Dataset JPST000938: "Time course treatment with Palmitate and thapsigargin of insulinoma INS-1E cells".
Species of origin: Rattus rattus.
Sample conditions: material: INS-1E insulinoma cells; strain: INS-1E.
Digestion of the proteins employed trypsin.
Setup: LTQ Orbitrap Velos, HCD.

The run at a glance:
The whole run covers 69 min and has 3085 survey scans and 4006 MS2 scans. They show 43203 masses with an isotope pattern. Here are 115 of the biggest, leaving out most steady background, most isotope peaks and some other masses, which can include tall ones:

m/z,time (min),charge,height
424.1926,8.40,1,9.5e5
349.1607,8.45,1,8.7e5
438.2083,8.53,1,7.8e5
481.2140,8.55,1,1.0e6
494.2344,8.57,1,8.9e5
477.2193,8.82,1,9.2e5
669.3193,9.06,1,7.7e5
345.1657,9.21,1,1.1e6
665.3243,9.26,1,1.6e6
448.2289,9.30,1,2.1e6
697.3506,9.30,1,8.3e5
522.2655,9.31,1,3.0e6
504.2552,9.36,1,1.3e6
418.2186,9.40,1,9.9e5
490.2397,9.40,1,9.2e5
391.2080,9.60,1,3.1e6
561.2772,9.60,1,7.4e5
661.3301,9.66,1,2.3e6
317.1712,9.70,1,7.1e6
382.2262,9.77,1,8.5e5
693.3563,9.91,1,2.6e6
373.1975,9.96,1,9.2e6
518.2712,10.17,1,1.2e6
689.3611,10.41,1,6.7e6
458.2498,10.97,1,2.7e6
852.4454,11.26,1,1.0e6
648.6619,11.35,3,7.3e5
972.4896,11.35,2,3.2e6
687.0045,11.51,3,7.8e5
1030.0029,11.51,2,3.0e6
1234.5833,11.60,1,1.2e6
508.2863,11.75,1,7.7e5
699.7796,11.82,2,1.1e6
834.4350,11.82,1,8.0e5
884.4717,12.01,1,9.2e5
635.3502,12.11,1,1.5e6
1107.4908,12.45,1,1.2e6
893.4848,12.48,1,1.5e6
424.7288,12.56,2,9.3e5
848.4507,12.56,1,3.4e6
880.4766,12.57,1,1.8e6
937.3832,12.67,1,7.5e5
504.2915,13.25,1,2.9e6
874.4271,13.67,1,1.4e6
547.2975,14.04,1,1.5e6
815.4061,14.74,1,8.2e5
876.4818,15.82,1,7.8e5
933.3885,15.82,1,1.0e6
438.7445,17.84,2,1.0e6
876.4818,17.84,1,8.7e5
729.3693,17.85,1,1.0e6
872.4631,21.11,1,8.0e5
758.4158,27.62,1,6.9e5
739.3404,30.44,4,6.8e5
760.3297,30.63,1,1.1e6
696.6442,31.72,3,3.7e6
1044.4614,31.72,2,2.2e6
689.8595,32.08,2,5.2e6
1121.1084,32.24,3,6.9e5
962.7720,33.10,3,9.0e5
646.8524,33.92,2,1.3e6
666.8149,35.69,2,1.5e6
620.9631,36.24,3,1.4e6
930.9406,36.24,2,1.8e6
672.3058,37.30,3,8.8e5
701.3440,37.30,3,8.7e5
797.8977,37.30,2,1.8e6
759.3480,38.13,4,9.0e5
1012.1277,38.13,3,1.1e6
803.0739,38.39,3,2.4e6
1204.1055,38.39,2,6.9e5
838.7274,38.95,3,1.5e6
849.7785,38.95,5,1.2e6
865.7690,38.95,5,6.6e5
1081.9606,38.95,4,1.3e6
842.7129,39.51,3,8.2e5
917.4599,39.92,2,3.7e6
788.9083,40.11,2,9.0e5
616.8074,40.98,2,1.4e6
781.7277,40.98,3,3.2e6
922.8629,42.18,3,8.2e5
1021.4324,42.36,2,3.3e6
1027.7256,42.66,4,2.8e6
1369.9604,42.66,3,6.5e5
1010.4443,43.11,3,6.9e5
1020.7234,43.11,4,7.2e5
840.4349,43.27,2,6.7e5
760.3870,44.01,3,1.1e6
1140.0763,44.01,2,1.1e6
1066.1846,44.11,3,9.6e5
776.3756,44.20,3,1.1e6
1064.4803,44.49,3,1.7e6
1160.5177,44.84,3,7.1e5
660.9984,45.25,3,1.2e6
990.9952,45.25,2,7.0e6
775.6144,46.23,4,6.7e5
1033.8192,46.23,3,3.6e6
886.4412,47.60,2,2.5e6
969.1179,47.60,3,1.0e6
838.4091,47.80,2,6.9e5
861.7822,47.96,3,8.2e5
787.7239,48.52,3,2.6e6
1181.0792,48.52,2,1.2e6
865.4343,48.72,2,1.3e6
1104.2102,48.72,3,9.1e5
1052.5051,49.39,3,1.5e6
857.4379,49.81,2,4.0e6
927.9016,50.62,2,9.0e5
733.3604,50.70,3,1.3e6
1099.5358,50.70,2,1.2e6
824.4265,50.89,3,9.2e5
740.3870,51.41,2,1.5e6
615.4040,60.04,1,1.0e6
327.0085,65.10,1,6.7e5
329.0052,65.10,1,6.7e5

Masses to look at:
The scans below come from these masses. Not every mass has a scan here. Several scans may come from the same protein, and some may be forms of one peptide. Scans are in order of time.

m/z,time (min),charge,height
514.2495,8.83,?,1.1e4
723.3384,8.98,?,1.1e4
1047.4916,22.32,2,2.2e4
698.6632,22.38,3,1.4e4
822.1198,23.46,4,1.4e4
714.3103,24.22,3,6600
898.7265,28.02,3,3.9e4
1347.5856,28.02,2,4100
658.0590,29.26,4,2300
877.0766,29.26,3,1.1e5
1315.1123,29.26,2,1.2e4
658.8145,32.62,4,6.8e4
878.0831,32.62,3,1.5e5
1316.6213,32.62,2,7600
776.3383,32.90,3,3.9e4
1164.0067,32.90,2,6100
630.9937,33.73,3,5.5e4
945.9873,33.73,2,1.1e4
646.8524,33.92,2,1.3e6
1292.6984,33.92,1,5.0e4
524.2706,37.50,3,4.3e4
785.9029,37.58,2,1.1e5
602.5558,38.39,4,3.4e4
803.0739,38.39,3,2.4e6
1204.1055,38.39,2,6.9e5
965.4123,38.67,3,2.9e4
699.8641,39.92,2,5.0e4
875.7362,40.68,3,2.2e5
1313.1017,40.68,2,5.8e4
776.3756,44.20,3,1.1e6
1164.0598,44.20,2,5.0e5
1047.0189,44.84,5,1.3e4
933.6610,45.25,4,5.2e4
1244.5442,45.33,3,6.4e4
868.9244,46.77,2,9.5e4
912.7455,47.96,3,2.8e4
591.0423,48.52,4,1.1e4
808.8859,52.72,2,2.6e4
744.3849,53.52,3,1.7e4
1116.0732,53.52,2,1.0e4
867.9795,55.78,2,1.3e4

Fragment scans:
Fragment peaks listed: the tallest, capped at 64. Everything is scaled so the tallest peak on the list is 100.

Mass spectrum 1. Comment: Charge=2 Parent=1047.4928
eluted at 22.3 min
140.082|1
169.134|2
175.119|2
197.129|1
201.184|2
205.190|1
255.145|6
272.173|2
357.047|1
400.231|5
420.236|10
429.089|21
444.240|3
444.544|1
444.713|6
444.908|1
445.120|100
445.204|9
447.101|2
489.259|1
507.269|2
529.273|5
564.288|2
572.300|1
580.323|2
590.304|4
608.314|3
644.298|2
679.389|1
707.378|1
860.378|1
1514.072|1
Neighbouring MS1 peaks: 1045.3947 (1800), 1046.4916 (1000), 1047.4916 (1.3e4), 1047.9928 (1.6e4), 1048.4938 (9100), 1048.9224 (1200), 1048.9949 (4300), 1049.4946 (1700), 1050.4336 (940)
Proposed peptides: {"(itraq8)-DSTVPVESDTDDEGAPR": "99%"}
Source protein: 60S ribosomal export protein NMD3 (Nmd3, F6PUQ7, Rattus norvegicus)
Marked peaks:
- 420.236: b1
- 255.145: y2-NH3
- 400.231: y4
- 529.273: y5
- 590.304: b3-H2O
- 608.314: b3
- 507.269: b2
- 644.298: y6
- 580.323: a3
- 175.119: y1
- 272.173: y2
- 860.378: y8
- 489.259: b2-H2O
- 707.378: b4
- 679.389: a4

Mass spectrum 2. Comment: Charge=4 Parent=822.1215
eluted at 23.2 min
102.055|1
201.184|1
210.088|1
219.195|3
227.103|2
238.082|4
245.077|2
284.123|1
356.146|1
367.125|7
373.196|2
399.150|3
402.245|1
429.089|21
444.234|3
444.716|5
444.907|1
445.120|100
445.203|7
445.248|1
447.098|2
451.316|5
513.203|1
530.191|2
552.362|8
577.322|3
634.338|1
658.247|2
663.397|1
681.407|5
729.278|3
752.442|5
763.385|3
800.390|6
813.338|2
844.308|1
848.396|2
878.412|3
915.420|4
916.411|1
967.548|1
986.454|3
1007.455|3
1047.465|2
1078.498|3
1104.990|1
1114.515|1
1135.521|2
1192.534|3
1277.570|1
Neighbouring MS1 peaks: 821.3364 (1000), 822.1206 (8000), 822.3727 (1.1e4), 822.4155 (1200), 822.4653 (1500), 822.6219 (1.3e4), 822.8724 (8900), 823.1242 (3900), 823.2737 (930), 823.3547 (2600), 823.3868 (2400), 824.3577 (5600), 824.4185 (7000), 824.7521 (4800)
Proposed peptides: {"(itraq8)-GSGAGEDEAGGPEGDPEEEEDSQAETK(itraq8)": "99%"}
Source protein: Transforming, acidic coiled-coil containing protein 1 (Tacc1, A0ABK0LGK2, Rattus norvegicus)
Marked peaks:
- 552.362: y2
- 681.407: y3
- 752.442: y4
- 451.316: y1
- 399.150: internal PEGD
- 763.385: b6
- 878.412: b7
- 1192.534: b11
- 577.322: b4
- 1078.498: b9
- 1007.455: b8
- 1135.521: b10
- 1047.465: y16++
- 848.396: y12++
- 102.055: imm. E
- 284.123: internal GPE
- 356.146: internal PEE
- 663.397: y3-H2O
- 634.338: b5

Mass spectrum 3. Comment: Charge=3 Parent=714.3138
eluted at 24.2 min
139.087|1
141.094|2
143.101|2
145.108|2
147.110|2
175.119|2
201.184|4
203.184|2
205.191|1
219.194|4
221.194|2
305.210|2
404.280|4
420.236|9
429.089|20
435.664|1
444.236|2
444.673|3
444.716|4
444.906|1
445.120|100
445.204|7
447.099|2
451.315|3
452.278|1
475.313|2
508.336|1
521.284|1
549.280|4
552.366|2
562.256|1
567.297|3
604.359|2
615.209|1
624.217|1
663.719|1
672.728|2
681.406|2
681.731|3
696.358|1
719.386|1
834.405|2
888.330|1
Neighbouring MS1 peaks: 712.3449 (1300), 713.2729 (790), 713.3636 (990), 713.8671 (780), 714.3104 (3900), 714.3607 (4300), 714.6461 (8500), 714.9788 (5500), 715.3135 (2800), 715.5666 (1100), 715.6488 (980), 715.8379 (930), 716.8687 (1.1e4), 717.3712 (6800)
Proposed peptides: no reliable match

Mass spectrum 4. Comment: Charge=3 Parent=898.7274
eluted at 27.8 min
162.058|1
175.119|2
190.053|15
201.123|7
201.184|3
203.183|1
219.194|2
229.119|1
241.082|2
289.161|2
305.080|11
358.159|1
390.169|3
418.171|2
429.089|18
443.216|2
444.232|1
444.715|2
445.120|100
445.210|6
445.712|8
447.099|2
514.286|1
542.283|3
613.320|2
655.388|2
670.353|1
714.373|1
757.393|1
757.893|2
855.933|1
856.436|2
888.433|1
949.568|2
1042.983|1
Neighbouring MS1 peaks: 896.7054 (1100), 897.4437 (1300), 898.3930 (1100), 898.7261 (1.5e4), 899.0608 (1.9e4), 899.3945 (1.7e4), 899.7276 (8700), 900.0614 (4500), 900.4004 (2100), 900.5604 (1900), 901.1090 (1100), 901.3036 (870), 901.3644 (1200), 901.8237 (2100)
Proposed peptides: {"(ac)-M(ox)DIEDEENM(ox)SSSSTDVK(itraq8)ENR": "90%"}
Source protein: Adenosine deaminase, RNA-specific, B1, isoform CRA_b (Adarb1, A6JK92, Rattus norvegicus)
Marked peaks:
- 190.053: b1
- 305.080: b2
- 390.169: a3
- 175.119: y1
- 289.161: y2
- 949.568: y5
- 757.893: y11++ isotope
- 241.082: b2-CH4SO
- 757.393: y11++
- 162.058: a1
- 670.353: y9++

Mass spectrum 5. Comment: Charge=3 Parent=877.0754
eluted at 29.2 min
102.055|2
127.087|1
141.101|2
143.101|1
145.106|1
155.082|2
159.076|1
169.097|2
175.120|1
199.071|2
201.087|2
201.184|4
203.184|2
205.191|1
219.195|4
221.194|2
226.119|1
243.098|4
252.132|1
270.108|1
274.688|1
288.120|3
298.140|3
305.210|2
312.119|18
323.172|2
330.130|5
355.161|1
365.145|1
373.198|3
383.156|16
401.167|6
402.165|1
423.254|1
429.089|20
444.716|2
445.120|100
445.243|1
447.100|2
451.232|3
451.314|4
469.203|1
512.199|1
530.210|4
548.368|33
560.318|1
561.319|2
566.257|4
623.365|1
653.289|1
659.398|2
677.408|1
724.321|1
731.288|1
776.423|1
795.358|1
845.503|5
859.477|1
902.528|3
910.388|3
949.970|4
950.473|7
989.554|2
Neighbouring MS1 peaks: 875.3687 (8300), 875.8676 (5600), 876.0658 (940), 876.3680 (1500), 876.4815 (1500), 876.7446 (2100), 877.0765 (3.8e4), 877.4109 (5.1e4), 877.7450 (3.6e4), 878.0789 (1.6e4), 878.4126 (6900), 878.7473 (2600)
Proposed peptides: {"(ac)-AESAESGGPPGAQDSAADSGPAEPK(itraq8)": "90%"}
Source protein: Ubiquilin-1 (Ubqln1, Q9JJP9, Rattus norvegicus)
Marked peaks:
- 548.368: y2
- 312.119: b3-H2O
- 383.156: b4-H2O
- 950.473: y17++ isotope
- 401.167: b4
- 330.130: b3
- 845.503: y5
- 451.314: y1
- 243.098: b2
- 566.257: internal PPGAQD
- 530.210: b5
- 949.970: y17++
- 288.120: internal ESA
- 298.140: internal PAE
- 902.528: y6
- 451.232: internal PPGAQ
- 989.554: y7
- 102.055: imm. E
- 659.398: y3-H2O
- 323.172: internal PPGA
- 305.210: intact tag
- 677.408: y3
- 270.108: internal ESA-H2O
- 402.165: internal AQDS
- 355.161: internal GPAE
- 469.203: internal PGAQD
- 512.199: b5-H2O
- 274.688: y2++
- 252.132: internal GPP
- 423.254: y5++
- 731.288: b8
- 226.119: internal PGA

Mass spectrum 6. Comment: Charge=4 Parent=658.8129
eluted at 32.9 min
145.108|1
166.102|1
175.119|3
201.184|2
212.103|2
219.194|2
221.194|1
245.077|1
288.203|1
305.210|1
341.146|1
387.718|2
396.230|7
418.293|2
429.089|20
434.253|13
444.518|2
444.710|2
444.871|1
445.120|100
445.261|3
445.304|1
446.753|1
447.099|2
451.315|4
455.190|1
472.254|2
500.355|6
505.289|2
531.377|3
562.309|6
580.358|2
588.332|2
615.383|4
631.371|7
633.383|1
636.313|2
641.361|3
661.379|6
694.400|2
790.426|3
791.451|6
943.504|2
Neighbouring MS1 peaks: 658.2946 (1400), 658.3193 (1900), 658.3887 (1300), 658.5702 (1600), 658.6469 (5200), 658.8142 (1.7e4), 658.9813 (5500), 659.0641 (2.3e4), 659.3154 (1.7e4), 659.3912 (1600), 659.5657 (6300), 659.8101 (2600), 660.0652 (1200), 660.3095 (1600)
Proposed peptides: {"(itraq8)-EAGVEM(ox)DDEEDLSTPNEK(itraq8)": "99%"}
Source protein: Aspartate--tRNA ligase, cytoplasmic (Dars1, P15178, Rattus norvegicus)
Marked peaks:
- 434.253: b1
- 396.230: y4++
- 661.379: b4
- 562.309: b3
- 791.451: y4
- 451.315: y1
- 790.426: b5
- 580.358: y2
- 694.400: y3
- 505.289: b2
- 387.718: y4-NH3++
- 305.210: intact tag
- 341.146: internal PNE
- 633.383: a4
- 446.753: y5++

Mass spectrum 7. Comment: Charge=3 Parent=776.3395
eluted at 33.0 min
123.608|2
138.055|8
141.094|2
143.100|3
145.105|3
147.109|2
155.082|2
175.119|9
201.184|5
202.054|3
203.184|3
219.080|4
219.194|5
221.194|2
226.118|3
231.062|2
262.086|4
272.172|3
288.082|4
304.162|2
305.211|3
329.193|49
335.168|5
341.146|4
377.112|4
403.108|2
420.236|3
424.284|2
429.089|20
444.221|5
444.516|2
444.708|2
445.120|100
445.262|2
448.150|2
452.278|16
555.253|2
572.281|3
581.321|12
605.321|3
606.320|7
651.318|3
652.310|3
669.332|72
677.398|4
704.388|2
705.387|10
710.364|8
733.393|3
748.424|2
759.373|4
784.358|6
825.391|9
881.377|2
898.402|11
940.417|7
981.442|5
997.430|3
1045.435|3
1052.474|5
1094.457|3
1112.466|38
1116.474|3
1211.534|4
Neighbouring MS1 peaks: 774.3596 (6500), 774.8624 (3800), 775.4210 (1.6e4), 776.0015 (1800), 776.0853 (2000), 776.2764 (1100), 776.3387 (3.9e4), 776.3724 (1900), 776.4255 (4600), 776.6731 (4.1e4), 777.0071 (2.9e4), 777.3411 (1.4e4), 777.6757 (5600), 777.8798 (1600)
Proposed peptides: {"(itraq8)-FEEDDGDVAM(ox)NDPQDGPR": "99%"}
Source protein: Nuclear RNA export factor 1 (Nxf1, O88984, Rattus norvegicus)
Marked peaks:
- 669.332: y6
- 329.193: y3
- 1112.466: b7
- 452.278: b1
- 581.321: b2
- 898.402: y8
- 175.119: y1
- 825.391: b4
- 710.364: b3
- 940.417: b5
- 784.358: y7
- 444.221: y4
- 1052.474: y10-CH4SO
- 981.442: y9-CH4SO
- 335.168: y6++
- 219.080: internal AM(ox)
- 1211.534: b8
- 377.112: internal M(ox)ND
- 262.086: internal M(ox)N
- 288.082: internal DDG
- 341.146: internal DPQ
- 1045.435: y9
- 305.211: intact tag
- 652.310: y6-NH3
- 1094.457: b7-H2O
- 226.118: internal PQ
- 272.172: y2
- 651.318: y6-H2O
- 997.430: b6
- 572.281: y5
- 1116.474: y10
- 881.377: y8-NH3
- 448.150: internal AM(ox)ND
- 403.108: internal DDGD
- 424.284: a1
- 555.253: y5-NH3
- 231.062: internal DD
- 155.082: internal GP

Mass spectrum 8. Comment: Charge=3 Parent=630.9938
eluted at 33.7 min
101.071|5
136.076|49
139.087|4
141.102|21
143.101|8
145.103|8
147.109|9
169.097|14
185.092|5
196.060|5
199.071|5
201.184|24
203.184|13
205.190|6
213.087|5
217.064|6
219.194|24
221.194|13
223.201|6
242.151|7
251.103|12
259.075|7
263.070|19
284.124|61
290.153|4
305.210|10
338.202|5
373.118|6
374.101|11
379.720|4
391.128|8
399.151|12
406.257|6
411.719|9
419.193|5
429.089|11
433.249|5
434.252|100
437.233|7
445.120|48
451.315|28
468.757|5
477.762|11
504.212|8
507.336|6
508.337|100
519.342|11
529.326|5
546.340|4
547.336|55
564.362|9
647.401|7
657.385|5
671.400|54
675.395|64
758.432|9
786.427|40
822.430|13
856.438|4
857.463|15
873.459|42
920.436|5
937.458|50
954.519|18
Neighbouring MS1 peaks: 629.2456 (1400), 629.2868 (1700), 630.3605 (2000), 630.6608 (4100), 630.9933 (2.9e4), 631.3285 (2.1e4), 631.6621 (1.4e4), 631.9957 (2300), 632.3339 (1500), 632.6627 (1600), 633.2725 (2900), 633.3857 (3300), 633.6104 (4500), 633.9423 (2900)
Proposed peptides: {"(itraq8)-ELQM(ox)DPADYGK(itraq8)": "99%"}
Source protein: Protein GOLM2 (Golm2, D3ZW58, Rattus norvegicus)
Marked peaks:
- 434.252: b1
- 508.337: y2
- 675.395: b3
- 284.124: internal DPA
- 547.336: b2
- 671.400: y3
- 937.458: b5
- 136.076: imm. Y
- 873.459: b5-CH4SO
- 786.427: y4
- 451.315: y1
- 141.102: internal PA-CO
- 263.070: internal M(ox)D
- 954.519: y6
- 857.463: y5
- 169.097: internal PA
- 822.430: b4
- 399.151: internal DPAD
- 477.762: y6++
- 519.342: a2
- 305.210: intact tag
- 758.432: b4-CH4SO
- 504.212: internal LQM(ox)D
- 391.128: internal QM(ox)D
- 242.151: internal LQ
- 647.401: a3
- 406.257: a1
- 213.087: internal DP
- 920.436: b5-NH3
- 657.385: b3-H2O
- 529.326: b2-H2O
- 468.757: y6-H2O++
- 101.071: imm. Q
- 185.092: internal DP-CO

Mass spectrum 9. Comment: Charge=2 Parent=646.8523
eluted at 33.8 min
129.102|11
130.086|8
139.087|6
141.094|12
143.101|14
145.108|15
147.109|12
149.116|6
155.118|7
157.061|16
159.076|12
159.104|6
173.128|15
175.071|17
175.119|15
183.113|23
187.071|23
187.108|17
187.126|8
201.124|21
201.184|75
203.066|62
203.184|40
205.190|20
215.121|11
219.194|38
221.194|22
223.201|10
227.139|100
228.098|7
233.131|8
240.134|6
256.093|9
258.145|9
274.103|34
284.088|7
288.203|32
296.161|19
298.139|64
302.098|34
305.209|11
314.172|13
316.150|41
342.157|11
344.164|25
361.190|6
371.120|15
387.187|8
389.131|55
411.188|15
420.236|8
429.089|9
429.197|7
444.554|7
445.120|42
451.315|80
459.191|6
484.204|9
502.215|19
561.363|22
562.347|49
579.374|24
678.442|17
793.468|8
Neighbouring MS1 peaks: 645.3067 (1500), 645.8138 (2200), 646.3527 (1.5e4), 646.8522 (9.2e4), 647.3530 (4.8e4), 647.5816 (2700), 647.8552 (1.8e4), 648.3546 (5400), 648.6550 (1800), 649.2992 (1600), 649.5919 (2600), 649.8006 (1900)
Proposed peptides: {"(ac)-ALSDADVQK(itraq8)": "99%"}
Source protein: V-type proton ATPase subunit E 1 (Atp6v1e1, Q6PCU2, Rattus norvegicus)
Marked peaks:
- 227.139: b2
- 451.315: y1
- 298.139: internal LSD-H2O
- 389.131: internal SDAD
- 562.347: y2-NH3
- 316.150: internal LSD
- 274.103: internal SDA
- 302.098: internal DAD
- 579.374: y2
- 561.363: y2-H2O
- 296.161: b3-H2O
- 678.442: y3
- 411.188: b4-H2O
- 314.172: b3
- 305.209: intact tag
- 256.093: internal SDA-H2O
- 387.187: internal LSDA
- 793.468: y4
- 429.197: b4

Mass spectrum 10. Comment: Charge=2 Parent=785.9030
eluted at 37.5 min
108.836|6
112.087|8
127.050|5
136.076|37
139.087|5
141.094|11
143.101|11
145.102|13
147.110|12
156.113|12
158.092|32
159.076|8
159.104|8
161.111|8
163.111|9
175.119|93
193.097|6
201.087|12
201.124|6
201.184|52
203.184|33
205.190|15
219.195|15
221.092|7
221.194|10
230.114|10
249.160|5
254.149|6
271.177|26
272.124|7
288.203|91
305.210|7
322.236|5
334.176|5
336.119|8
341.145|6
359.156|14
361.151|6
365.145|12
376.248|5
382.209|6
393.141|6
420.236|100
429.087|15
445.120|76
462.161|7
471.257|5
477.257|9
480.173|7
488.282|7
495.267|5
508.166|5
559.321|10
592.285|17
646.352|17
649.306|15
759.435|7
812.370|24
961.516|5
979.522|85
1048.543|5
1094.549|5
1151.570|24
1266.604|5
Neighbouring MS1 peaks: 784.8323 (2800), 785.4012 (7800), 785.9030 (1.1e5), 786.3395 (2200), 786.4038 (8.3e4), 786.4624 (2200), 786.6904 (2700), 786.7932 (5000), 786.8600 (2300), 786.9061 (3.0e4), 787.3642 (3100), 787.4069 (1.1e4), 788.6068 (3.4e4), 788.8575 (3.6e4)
Proposed peptides: {"(itraq8)-DGN(deam)GYISAAELR": "99%"}
Source protein: Calmodulin-1 (Calm1, P0DP29, Rattus norvegicus)
Marked peaks:
- 420.236: b1
- 175.119: y1
- 288.203: y2
- 979.522: y9
- 136.076: imm. Y
- 158.092: y1-NH3
- 271.177: y2-NH3
- 1151.570: y11
- 812.370: b5
- 592.285: b3
- 646.352: y6
- 649.306: b4
- 359.156: internal SAAE
- 201.087: internal AE
- 230.114: internal SAA
- 559.321: y5
- 477.257: b2
- 159.076: internal SA
- 336.119: internal N(deam)GY
- 112.087: imm. R-NH3
- 221.092: internal GY
- 488.282: y4
- 759.435: y7
- 272.124: internal AAE
- 305.210: intact tag
- 393.141: internal GN(deam)GY
- 201.124: internal IS
- 193.097: internal GY-CO
- 961.516: y9-H2O
- 471.257: y4-NH3
- 334.176: internal GYI
- 1094.549: y10

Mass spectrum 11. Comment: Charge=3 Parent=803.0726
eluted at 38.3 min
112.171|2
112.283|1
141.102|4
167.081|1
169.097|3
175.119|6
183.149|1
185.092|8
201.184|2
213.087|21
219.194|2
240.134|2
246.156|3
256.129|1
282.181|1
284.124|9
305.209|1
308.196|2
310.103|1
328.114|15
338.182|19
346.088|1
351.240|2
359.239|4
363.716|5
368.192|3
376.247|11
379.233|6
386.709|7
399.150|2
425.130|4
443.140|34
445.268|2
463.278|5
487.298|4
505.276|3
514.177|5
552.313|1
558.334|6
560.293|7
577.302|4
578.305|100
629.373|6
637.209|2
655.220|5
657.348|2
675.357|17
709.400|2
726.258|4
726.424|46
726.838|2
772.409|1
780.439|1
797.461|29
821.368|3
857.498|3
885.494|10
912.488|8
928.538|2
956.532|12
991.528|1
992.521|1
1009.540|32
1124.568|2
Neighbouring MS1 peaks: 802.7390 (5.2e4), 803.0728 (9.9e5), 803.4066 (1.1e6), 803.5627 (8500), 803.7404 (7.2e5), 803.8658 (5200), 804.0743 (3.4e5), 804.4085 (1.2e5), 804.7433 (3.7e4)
Proposed peptides: {"(itraq8)-ASDPPLAPDDDPDAPAAQLAR": "99%"}
Source protein: ProSAAS (Pcsk1n, Q9QXU9, Rattus norvegicus)
Marked peaks:
- 578.305: b3
- 726.424: y7
- 443.140: internal PDDD
- 1009.540: y10
- 797.461: y8
- 213.087: internal DP
- 675.357: b4
- 328.114: internal PDD
- 956.532: b7
- 376.247: b1
- 885.494: b6
- 284.124: internal APD
- 912.488: y9
- 185.092: internal DP-CO
- 560.293: b3-H2O
- 558.334: y5
- 175.119: y1
- 629.373: y6
- 379.233: internal PPLA
- 363.716: y7++
- 655.220: internal PDDDPD
- 463.278: b2
- 141.102: internal AP-CO
- 487.298: y4
- 359.239: y3
- 857.498: a6
- 368.192: internal PAAQ
- 169.097: internal AP
- 505.276: y10++
- 246.156: y2
- 308.196: internal PPL
- 240.134: internal APA
- 399.150: internal APDD
- 709.400: y7-NH3
- 928.538: a7
- 445.268: b2-H2O
- 1124.568: y11
- 657.348: b4-H2O
- 552.313: internal PAAQLA
- 780.439: y8-NH3
- 305.209: intact tag
- 992.521: y10-NH3
- 772.409: b5
- 991.528: y10-H2O
- 282.181: internal PLA
- 346.088: internal DDD

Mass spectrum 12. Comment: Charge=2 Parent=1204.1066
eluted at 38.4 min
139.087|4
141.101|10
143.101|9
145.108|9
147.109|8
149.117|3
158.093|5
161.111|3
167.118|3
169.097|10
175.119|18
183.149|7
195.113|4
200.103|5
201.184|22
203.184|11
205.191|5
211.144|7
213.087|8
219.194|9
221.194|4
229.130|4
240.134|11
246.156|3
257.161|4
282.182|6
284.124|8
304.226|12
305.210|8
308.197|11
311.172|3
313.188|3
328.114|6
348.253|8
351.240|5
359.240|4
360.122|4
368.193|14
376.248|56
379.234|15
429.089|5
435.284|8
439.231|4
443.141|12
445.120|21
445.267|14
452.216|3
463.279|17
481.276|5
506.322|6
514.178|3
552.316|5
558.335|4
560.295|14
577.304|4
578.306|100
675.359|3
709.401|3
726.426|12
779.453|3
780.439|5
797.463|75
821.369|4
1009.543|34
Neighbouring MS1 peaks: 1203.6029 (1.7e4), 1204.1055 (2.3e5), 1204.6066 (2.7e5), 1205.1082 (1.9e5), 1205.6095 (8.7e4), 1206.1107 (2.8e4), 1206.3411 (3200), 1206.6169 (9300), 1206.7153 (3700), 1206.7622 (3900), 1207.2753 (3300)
Same neutral mass as scan 11, at another charge and at about the same time. Recurring here: that scan's b4, y1, y2, y3, y5, y7, y8 and y10.
Proposed peptides: {"(itraq8)-ASDPPLAPDDDPDAPAAQLAR": "99%"}
Source protein: ProSAAS (Pcsk1n, Q9QXU9, Rattus norvegicus)
Marked peaks:
- 578.306: b3
- 797.463: y8
- 376.248: b1
- 1009.543: y10
- 175.119: y1
- 463.279: b2
- 379.234: internal PPLA
- 368.193: internal PAAQ
- 445.267: b2-H2O
- 560.295: b3-H2O
- 443.141: internal PDDD
- 726.426: y7
- 308.197: internal PPL
- 240.134: internal APA
- 141.101: internal AP-CO
- 169.097: internal AP
- 435.284: a2
- 284.124: internal APD
- 348.253: a1
- 213.087: internal DP
- 305.210: intact tag
- 211.144: internal PL
- 183.149: internal PL-CO
- 282.182: internal PLA
- 328.114: internal PDD
- 780.439: y8-NH3
- 552.316: internal PAAQLA
- 481.276: internal PAAQL
- 200.103: internal AQ
- 158.093: y1-NH3
- 558.335: y5
- 359.240: y3
- 195.113: internal PP
- 229.130: y2-NH3
- 675.359: b4
- 313.188: internal AQL
- 167.118: internal PP-CO
- 246.156: y2
- 452.216: internal PDAPA
- 311.172: internal APAA
- 709.401: y7-NH3

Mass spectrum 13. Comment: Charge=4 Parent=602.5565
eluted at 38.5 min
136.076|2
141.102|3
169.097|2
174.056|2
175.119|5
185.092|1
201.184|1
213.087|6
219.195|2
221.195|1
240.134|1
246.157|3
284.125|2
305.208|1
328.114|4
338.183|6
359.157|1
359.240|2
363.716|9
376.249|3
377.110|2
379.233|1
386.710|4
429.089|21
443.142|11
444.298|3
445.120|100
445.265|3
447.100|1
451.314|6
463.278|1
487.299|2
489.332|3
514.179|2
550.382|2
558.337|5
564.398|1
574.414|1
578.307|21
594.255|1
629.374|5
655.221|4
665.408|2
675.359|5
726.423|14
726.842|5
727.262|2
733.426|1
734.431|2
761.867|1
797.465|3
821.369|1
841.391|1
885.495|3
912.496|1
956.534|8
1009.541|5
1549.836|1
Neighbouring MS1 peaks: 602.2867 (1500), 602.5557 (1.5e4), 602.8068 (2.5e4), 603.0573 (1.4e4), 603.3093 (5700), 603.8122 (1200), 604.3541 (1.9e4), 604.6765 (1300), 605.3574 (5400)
Same neutral mass as scan 11, at another charge and at about the same time. The peaks in common include scan 11's y4, y5, y6, y7, y7++, y8, y9 and y10.
Proposed peptides: {"(itraq8)-ASDPPLAPDDDPDAPAAQLAR": "99%"}
Source protein: ProSAAS (Pcsk1n, Q9QXU9, Rattus norvegicus)
Marked peaks:
- 578.307: b3
- 726.423: y7
- 443.142: internal PDDD
- 363.716: y7++
- 956.534: b7
- 175.119: y1
- 558.337: y5
- 629.374: y6
- 675.359: b4
- 1009.541: y10
- 328.114: internal PDD
- 655.221: internal PDDDPD
- 246.157: y2
- 797.465: y8
- 885.495: b6
- 376.249: b1
- 445.265: b2-H2O
- 487.299: y4
- 284.125: internal APD
- 359.240: y3
- 379.233: internal PPLA
- 240.134: internal APA
- 463.278: b2
- 305.208: intact tag
- 761.867: y15++
- 912.496: y9

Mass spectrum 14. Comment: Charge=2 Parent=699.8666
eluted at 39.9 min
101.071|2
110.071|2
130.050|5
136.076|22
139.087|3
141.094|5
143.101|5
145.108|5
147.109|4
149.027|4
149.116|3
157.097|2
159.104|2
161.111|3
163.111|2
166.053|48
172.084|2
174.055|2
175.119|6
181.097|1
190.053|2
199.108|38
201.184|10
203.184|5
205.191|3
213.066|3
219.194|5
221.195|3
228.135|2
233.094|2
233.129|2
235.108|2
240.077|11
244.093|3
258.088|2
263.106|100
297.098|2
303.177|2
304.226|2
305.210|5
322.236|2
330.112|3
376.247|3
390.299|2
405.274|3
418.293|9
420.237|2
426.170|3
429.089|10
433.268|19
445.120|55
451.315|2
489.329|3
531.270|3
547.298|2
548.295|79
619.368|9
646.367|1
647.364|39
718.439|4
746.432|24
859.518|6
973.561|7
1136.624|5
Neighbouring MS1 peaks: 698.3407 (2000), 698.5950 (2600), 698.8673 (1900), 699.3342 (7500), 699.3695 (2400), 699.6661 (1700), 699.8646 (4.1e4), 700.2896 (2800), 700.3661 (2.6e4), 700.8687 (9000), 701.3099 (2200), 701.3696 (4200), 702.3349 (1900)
Proposed peptides: {"(itraq8)-QDVVLNYPM(ox)": "99%"}
Source protein: 116 kDa U5 small nuclear ribonucleoprotein component (Eftud2, F1LM66, Rattus norvegicus)
Marked peaks:
- 263.106: y2
- 548.295: b2
- 166.053: y1
- 647.364: b3
- 199.108: y2-CH4SO
- 746.432: b4
- 136.076: imm. Y
- 433.268: b1
- 619.368: a3
- 973.561: b6
- 859.518: b5
- 305.210: intact tag
- 1136.624: b7
- 718.439: a4
- 531.270: b2-NH3
- 405.274: a1
- 426.170: y3
- 101.071: imm. Q
- 228.135: internal LN

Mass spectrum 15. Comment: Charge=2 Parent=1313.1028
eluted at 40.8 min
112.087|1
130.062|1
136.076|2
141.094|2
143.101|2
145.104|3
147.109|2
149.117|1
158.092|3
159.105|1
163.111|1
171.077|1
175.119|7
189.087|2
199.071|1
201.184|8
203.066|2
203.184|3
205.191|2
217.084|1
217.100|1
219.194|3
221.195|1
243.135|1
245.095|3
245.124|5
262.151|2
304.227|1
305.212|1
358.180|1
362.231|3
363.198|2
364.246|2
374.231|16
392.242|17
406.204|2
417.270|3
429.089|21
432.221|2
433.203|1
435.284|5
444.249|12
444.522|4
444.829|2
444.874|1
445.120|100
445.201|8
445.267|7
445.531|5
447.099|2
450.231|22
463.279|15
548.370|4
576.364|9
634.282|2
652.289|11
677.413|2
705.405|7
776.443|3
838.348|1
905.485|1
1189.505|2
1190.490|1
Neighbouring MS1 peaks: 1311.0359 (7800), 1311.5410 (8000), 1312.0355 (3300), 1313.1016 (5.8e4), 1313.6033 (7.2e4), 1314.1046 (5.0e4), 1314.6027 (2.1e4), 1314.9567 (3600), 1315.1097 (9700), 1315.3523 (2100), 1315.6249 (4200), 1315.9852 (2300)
Proposed peptides: {"(itraq8)-SALEAESESLDSYTADSDSTSR": "99%"}
Source protein: Synaptotagmin-like protein 4 (Sytl4, Q8VHQ7, Rattus norvegicus)
Marked peaks:
- 450.231: y4
- 392.242: b1
- 463.279: b2
- 652.289: y6
- 576.364: b3
- 175.119: y1
- 445.267: b2-H2O
- 705.405: b4
- 435.284: a2
- 245.124: y2-NH3
- 548.370: a3
- 158.092: y1-NH3
- 776.443: b5
- 364.246: a1
- 262.151: y2
- 1189.505: y11
- 634.282: y6-H2O
- 136.076: imm. Y
- 677.413: a4
- 432.221: y4-H2O
- 363.198: y3
- 433.203: y4-NH3
- 838.348: y8
- 905.485: b6
- 305.212: intact tag
- 1190.490: y11 isotope
- 112.087: imm. R-NH3

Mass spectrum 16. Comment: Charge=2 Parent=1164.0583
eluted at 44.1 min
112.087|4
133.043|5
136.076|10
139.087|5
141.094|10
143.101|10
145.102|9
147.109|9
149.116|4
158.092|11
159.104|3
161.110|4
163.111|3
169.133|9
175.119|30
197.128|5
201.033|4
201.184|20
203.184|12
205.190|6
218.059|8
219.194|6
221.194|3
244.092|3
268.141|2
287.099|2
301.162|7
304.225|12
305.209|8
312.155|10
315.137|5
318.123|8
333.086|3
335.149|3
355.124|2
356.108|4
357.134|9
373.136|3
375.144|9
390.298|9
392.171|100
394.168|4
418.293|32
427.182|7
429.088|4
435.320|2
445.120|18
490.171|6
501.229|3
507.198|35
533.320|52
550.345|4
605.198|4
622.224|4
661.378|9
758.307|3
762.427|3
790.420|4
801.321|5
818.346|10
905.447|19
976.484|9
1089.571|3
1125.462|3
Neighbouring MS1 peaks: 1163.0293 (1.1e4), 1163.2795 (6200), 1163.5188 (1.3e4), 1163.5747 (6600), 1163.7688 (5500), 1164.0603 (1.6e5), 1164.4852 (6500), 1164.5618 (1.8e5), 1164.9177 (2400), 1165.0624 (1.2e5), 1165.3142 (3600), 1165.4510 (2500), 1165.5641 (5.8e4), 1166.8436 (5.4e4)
Proposed peptides: {"(itraq8)-LDQEDALLGSYPVDDGC(cam)R": "99%"}
Source protein: Tubulin-folding cofactor B (Tbcb, Q1RP74, Rattus norvegicus)
Marked peaks:
- 392.171: y3
- 533.320: b2
- 507.198: y4
- 418.293: b1
- 175.119: y1
- 905.447: b5
- 158.092: y1-NH3
- 312.155: internal PVD
- 818.346: y7
- 136.076: imm. Y
- 375.144: y3-NH3
- 976.484: b6
- 169.133: internal PV-CO
- 390.298: a1
- 661.378: b3
- 218.059: internal GC(cam)
- 305.209: intact tag
- 318.123: y2-NH3
- 427.182: internal PVDD
- 490.171: y4-NH3
- 133.043: imm. C(cam)
- 801.321: y7-NH3
- 197.128: internal PV
- 112.087: imm. R-NH3
- 622.224: y5
- 790.420: b4
- 605.198: y5-NH3
- 244.092: internal DQ
- 335.149: y2
- 333.086: internal DGC(cam)
- 762.427: a4
- 1089.571: b7
- 373.136: internal DQE
- 1125.462: y10
- 355.124: internal DQE-H2O

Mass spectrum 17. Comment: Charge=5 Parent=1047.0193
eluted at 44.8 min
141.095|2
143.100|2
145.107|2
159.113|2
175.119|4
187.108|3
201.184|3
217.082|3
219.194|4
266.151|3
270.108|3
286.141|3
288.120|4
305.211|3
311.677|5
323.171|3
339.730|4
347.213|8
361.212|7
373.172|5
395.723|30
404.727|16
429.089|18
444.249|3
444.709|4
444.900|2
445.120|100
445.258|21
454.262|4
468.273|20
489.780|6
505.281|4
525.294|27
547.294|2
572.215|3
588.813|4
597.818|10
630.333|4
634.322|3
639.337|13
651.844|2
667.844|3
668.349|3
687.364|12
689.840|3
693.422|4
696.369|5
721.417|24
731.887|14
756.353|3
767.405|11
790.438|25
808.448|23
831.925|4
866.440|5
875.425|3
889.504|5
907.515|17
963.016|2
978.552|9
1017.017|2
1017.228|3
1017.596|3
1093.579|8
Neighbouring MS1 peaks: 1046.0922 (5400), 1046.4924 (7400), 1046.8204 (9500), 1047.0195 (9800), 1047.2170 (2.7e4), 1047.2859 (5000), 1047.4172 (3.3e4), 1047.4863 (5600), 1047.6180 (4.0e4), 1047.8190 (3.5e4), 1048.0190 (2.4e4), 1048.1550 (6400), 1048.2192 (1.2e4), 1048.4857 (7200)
Proposed peptides: {"(itraq8)-GFLLQGFFEFPHLRPLLFLVLLAVHLATLSGNLLILVAVVSVPSR": "50%", "(itraq8)-ALQK(itraq8)M(ox)YLHELSIPILQLGVLIAEVVVESK(itraq8)SLADLYHLR": "10%", "(itraq8)-LAC(cam)SDTYVNDLM(ox)ILIMGGLIIIIPFLLIVISYVRIISSILK(itraq8)": "10%"}
Marked peaks, taking the likeliest candidate:
- 1093.579: b16-H2O++
- 175.119: y1
- 305.211: intact tag

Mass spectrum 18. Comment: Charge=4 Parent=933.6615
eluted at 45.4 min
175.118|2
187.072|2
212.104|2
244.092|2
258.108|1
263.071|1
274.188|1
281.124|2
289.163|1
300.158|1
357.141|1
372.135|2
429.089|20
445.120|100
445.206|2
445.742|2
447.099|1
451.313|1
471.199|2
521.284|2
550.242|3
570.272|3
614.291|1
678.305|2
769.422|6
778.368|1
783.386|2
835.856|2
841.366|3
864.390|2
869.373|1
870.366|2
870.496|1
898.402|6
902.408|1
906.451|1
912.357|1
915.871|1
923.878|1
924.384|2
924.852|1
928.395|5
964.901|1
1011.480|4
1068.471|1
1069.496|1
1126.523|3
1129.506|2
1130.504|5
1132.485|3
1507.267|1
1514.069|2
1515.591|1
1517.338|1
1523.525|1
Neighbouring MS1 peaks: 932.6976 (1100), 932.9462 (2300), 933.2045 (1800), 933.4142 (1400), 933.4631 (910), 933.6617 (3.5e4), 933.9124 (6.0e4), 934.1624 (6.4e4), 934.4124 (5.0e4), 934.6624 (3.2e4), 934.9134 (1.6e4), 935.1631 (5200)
Proposed peptides: {"(itraq8)-SEFDDIDM(ox)SNPNC(cam)VVIADAGEGFSYQNM(ox)NR": "90%"}
Source protein: Phospholysine phosphohistidine inorganic pyrophosphate phosphatase (Lhpp, Q5I0D5, Rattus norvegicus)
Marked peaks:
- 898.402: b5
- 928.395: y7
- 1011.480: y8-CH4SO
- 550.242: y4
- 1132.485: y9
- 1126.523: b7
- 841.366: y6
- 864.390: y7-CH4SO
- 678.305: y5
- 521.284: b2
- 1129.506: y20++
- 835.856: y15-H2O++
- 783.386: b4
- 175.118: y1
- 289.163: y2

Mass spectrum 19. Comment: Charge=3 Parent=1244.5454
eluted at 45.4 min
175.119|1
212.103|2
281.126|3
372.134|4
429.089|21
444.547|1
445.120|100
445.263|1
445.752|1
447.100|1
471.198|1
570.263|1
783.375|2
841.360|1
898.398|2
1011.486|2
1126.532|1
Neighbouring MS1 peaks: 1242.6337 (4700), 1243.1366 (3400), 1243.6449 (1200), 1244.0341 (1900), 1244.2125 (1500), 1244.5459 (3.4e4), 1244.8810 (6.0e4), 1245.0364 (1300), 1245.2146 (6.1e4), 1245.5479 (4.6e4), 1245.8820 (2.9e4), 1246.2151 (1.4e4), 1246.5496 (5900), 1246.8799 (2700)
Same neutral mass as scan 18, at another charge and at about the same time. Recurring here: scan 18's b4, b5, b7, y1 and y6.
Proposed peptides: {"(itraq8)-SEFDDIDM(ox)SNPNC(cam)VVIADAGEGFSYQNM(ox)NR": "60%"}
Source protein: Phospholysine phosphohistidine inorganic pyrophosphate phosphatase (Lhpp, Q5I0D5, Rattus norvegicus), if the peptide is right
Marked peaks:
- 1011.486: b6
- 898.398: b5
- 783.375: b4
- 1126.532: b7
- 175.119: y1
- 841.360: y6

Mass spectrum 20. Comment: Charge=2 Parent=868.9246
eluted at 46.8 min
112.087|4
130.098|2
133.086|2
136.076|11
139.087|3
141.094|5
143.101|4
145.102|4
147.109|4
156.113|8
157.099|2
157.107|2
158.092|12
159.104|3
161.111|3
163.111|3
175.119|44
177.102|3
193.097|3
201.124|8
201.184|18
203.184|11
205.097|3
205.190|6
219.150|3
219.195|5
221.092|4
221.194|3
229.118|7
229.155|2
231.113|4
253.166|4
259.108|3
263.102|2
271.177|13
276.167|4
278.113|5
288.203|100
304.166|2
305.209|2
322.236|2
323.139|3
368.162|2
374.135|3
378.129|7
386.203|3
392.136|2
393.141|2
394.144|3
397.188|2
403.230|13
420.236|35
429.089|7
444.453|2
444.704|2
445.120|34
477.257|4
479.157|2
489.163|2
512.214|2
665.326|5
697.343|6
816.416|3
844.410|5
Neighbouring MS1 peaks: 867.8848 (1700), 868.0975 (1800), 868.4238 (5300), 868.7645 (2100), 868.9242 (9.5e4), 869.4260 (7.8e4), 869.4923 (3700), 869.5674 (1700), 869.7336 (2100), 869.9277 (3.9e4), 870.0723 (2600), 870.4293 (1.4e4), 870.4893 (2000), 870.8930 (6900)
Proposed peptides: {"(ac)-MISGGALTAVSTWMGGR": "60%"}
Source protein: Adenosylhomocysteinase-like 1 (Ahcyl1, A0ABK0L476, Rattus norvegicus), if the peptide is right
Marked peaks:
- 175.119: y1
- 158.092: y1-NH3
- 844.410: b9
- 112.087: imm. R-NH3
- 157.107: y1-H2O

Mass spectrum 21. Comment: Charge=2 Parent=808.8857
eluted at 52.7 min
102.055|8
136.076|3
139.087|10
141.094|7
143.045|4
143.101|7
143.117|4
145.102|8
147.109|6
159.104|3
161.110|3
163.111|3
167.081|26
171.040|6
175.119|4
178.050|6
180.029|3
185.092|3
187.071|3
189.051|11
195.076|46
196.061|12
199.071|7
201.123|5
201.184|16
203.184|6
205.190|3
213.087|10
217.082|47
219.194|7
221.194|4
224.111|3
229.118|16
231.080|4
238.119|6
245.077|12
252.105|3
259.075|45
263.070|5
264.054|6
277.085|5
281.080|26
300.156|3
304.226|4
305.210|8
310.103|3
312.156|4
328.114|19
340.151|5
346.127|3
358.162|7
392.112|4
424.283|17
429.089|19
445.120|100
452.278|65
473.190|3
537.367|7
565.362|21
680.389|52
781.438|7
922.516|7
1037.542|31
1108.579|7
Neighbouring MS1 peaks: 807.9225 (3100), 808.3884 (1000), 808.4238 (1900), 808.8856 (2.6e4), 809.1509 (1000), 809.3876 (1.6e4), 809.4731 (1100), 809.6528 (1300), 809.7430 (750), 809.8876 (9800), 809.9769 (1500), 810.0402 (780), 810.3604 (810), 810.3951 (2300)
Proposed peptides: {"(itraq8)-FLDELDAVEM(ox)D": "99%"}
Source protein: DNA-directed RNA polymerases I and III subunit RPAC1 (Polr1c, A6JIS7, Rattus norvegicus)
Marked peaks:
- 452.278: b1
- 680.389: b3
- 217.082: y2-CH4SO
- 1037.542: b6
- 281.080: y2
- 565.362: b2
- 424.283: a1
- 102.055: imm. E
- 305.210: intact tag
- 1108.579: b7
- 358.162: internal LDE
- 537.367: a2
- 922.516: b5
- 340.151: internal LDE-H2O
- 263.070: y2-H2O
- 392.112: y3-H2O
- 300.156: internal LDA
- 346.127: y3-CH4SO
- 473.190: internal DELD

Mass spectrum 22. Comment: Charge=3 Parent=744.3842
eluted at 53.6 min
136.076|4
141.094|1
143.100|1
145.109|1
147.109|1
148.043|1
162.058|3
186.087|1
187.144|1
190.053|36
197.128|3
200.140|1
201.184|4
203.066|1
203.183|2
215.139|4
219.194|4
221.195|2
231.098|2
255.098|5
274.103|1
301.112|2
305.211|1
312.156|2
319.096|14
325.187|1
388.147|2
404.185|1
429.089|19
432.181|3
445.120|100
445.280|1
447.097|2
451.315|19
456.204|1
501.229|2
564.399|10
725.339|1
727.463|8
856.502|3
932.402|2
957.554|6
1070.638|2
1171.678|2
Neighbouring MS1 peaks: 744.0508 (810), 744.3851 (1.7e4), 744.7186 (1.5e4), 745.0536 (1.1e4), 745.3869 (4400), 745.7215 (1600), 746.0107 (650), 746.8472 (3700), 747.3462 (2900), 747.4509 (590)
Proposed peptides: {"(ac)-M(ox)ELSDANLQTLTEYLK(itraq8)": "99%"}
Source protein: Exportin-2 (Cse1l, A0ABK0L107, Rattus norvegicus)
Marked peaks:
- 190.053: b1
- 451.315: y1
- 319.096: b2
- 564.399: y2
- 727.463: y3
- 957.554: y5
- 255.098: b2-CH4SO
- 136.076: imm. Y
- 856.502: y4
- 432.181: b3
- 162.058: a1
- 388.147: internal SDAN
- 932.402: b8
- 1070.638: y6
- 301.112: internal DAN
- 1171.678: y7
- 274.103: internal SDA
- 404.185: a3
- 305.211: intact tag

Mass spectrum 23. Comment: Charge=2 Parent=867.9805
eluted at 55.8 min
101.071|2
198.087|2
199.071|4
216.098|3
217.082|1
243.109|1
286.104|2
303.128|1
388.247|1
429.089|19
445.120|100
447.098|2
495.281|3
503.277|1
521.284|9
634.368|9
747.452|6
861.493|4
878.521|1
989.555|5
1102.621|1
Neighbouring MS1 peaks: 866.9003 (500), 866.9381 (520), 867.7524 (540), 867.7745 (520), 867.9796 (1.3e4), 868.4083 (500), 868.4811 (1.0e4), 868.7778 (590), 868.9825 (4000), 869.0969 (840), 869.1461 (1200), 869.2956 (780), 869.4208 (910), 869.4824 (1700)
Proposed peptides: {"(itraq8)-TDLLNQLIQASQS": "99%"}
Source protein: Receptor-interacting serine/threonine-protein kinase 1 (Ripk1, A6J7H3, Rattus norvegicus)
Marked peaks:
- 521.284: b2
- 634.368: b3
- 747.452: b4
- 989.555: b6
- 861.493: b5
- 216.098: y2-H2O
- 101.071: imm. Q
- 217.082: y2-NH3
- 303.128: y3-H2O
- 503.277: b2-H2O

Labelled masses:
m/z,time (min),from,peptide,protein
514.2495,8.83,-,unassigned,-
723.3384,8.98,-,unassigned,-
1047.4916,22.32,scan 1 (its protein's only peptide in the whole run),(itraq8)-DSTVPVESDTDDEGAPR,Nmd3 (rests on one peptide)
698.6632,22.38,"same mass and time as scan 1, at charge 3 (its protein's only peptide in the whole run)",(itraq8)-DSTVPVESDTDDEGAPR,Nmd3 (rests on one peptide)
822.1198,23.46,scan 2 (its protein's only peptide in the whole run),(itraq8)-GSGAGEDEAGGPEGDPEEEEDSQAETK(itraq8),Tacc1 (rests on one peptide)
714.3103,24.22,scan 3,unassigned,-
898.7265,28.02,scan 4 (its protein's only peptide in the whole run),(ac)-M(ox)DIEDEENM(ox)SSSSTDVK(itraq8)ENR,Adarb1 (rests on one peptide)
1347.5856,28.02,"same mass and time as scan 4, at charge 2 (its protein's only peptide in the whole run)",(ac)-M(ox)DIEDEENM(ox)SSSSTDVK(itraq8)ENR,Adarb1 (rests on one peptide)
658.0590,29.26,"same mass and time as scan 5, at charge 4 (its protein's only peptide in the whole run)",(ac)-AESAESGGPPGAQDSAADSGPAEPK(itraq8),Ubqln1 (rests on one peptide)
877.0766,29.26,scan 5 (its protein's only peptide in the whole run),(ac)-AESAESGGPPGAQDSAADSGPAEPK(itraq8),Ubqln1 (rests on one peptide)
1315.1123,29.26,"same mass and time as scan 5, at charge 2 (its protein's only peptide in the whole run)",(ac)-AESAESGGPPGAQDSAADSGPAEPK(itraq8),Ubqln1 (rests on one peptide)
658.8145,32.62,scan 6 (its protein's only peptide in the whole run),(itraq8)-EAGVEM(ox)DDEEDLSTPNEK(itraq8),Dars1 (rests on one peptide)
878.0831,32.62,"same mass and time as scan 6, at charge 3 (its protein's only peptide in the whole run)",(itraq8)-EAGVEM(ox)DDEEDLSTPNEK(itraq8),Dars1 (rests on one peptide)
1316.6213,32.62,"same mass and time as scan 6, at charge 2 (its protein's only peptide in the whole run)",(itraq8)-EAGVEM(ox)DDEEDLSTPNEK(itraq8),Dars1 (rests on one peptide)
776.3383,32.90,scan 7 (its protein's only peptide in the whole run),(itraq8)-FEEDDGDVAM(ox)NDPQDGPR,Nxf1 (rests on one peptide)
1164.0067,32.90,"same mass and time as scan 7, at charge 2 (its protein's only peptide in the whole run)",(itraq8)-FEEDDGDVAM(ox)NDPQDGPR,Nxf1 (rests on one peptide)
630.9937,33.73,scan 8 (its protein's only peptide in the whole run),(itraq8)-ELQM(ox)DPADYGK(itraq8),Golm2 (rests on one peptide)
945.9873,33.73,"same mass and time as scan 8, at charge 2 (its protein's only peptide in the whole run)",(itraq8)-ELQM(ox)DPADYGK(itraq8),Golm2 (rests on one peptide)
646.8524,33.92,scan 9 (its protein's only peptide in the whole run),(ac)-ALSDADVQK(itraq8),Atp6v1e1 (rests on one peptide)
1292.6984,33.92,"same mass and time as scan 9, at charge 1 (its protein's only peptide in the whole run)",(ac)-ALSDADVQK(itraq8),Atp6v1e1 (rests on one peptide)
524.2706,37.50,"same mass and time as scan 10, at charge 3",(itraq8)-DGN(deam)GYISAAELR,Calm1
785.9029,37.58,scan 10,(itraq8)-DGN(deam)GYISAAELR,Calm1
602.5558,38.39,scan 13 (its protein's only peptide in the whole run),(itraq8)-ASDPPLAPDDDPDAPAAQLAR,Pcsk1n (rests on one peptide)
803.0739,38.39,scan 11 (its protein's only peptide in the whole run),(itraq8)-ASDPPLAPDDDPDAPAAQLAR,Pcsk1n (rests on one peptide)
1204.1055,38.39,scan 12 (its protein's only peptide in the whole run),(itraq8)-ASDPPLAPDDDPDAPAAQLAR,Pcsk1n (rests on one peptide)
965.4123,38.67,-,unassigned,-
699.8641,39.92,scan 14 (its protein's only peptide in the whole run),(itraq8)-QDVVLNYPM(ox),Eftud2 (rests on one peptide)
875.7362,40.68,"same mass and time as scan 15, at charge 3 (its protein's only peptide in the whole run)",(itraq8)-SALEAESESLDSYTADSDSTSR,Sytl4 (rests on one peptide)
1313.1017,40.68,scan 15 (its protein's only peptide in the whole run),(itraq8)-SALEAESESLDSYTADSDSTSR,Sytl4 (rests on one peptide)
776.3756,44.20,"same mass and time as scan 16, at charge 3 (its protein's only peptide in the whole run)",(itraq8)-LDQEDALLGSYPVDDGC(cam)R,Tbcb (rests on one peptide)
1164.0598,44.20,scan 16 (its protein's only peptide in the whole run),(itraq8)-LDQEDALLGSYPVDDGC(cam)R,Tbcb (rests on one peptide)
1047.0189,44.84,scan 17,(itraq8)-GFLLQGFFEFPHLRPLLFLVLLAVHLATLSGNLLILVAVVSVPSR (only a guess),-
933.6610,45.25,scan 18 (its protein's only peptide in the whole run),(itraq8)-SEFDDIDM(ox)SNPNC(cam)VVIADAGEGFSYQNM(ox)NR,Lhpp (rests on one peptide)
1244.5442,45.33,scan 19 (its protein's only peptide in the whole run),(itraq8)-SEFDDIDM(ox)SNPNC(cam)VVIADAGEGFSYQNM(ox)NR (uncertain),"Lhpp, if the peptide is right (rests on one peptide)"
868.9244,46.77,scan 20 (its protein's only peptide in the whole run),(ac)-MISGGALTAVSTWMGGR (uncertain),"Ahcyl1, if the peptide is right (rests on one peptide)"
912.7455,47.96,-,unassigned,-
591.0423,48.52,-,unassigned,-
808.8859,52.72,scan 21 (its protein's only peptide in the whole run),(itraq8)-FLDELDAVEM(ox)D,Polr1c (rests on one peptide)
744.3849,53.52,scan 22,(ac)-M(ox)ELSDANLQTLTEYLK(itraq8),Cse1l
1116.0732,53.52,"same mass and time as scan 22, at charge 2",(ac)-M(ox)ELSDANLQTLTEYLK(itraq8),Cse1l
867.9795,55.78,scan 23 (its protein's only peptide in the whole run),(itraq8)-TDLLNQLIQASQS,Ripk1 (rests on one peptide)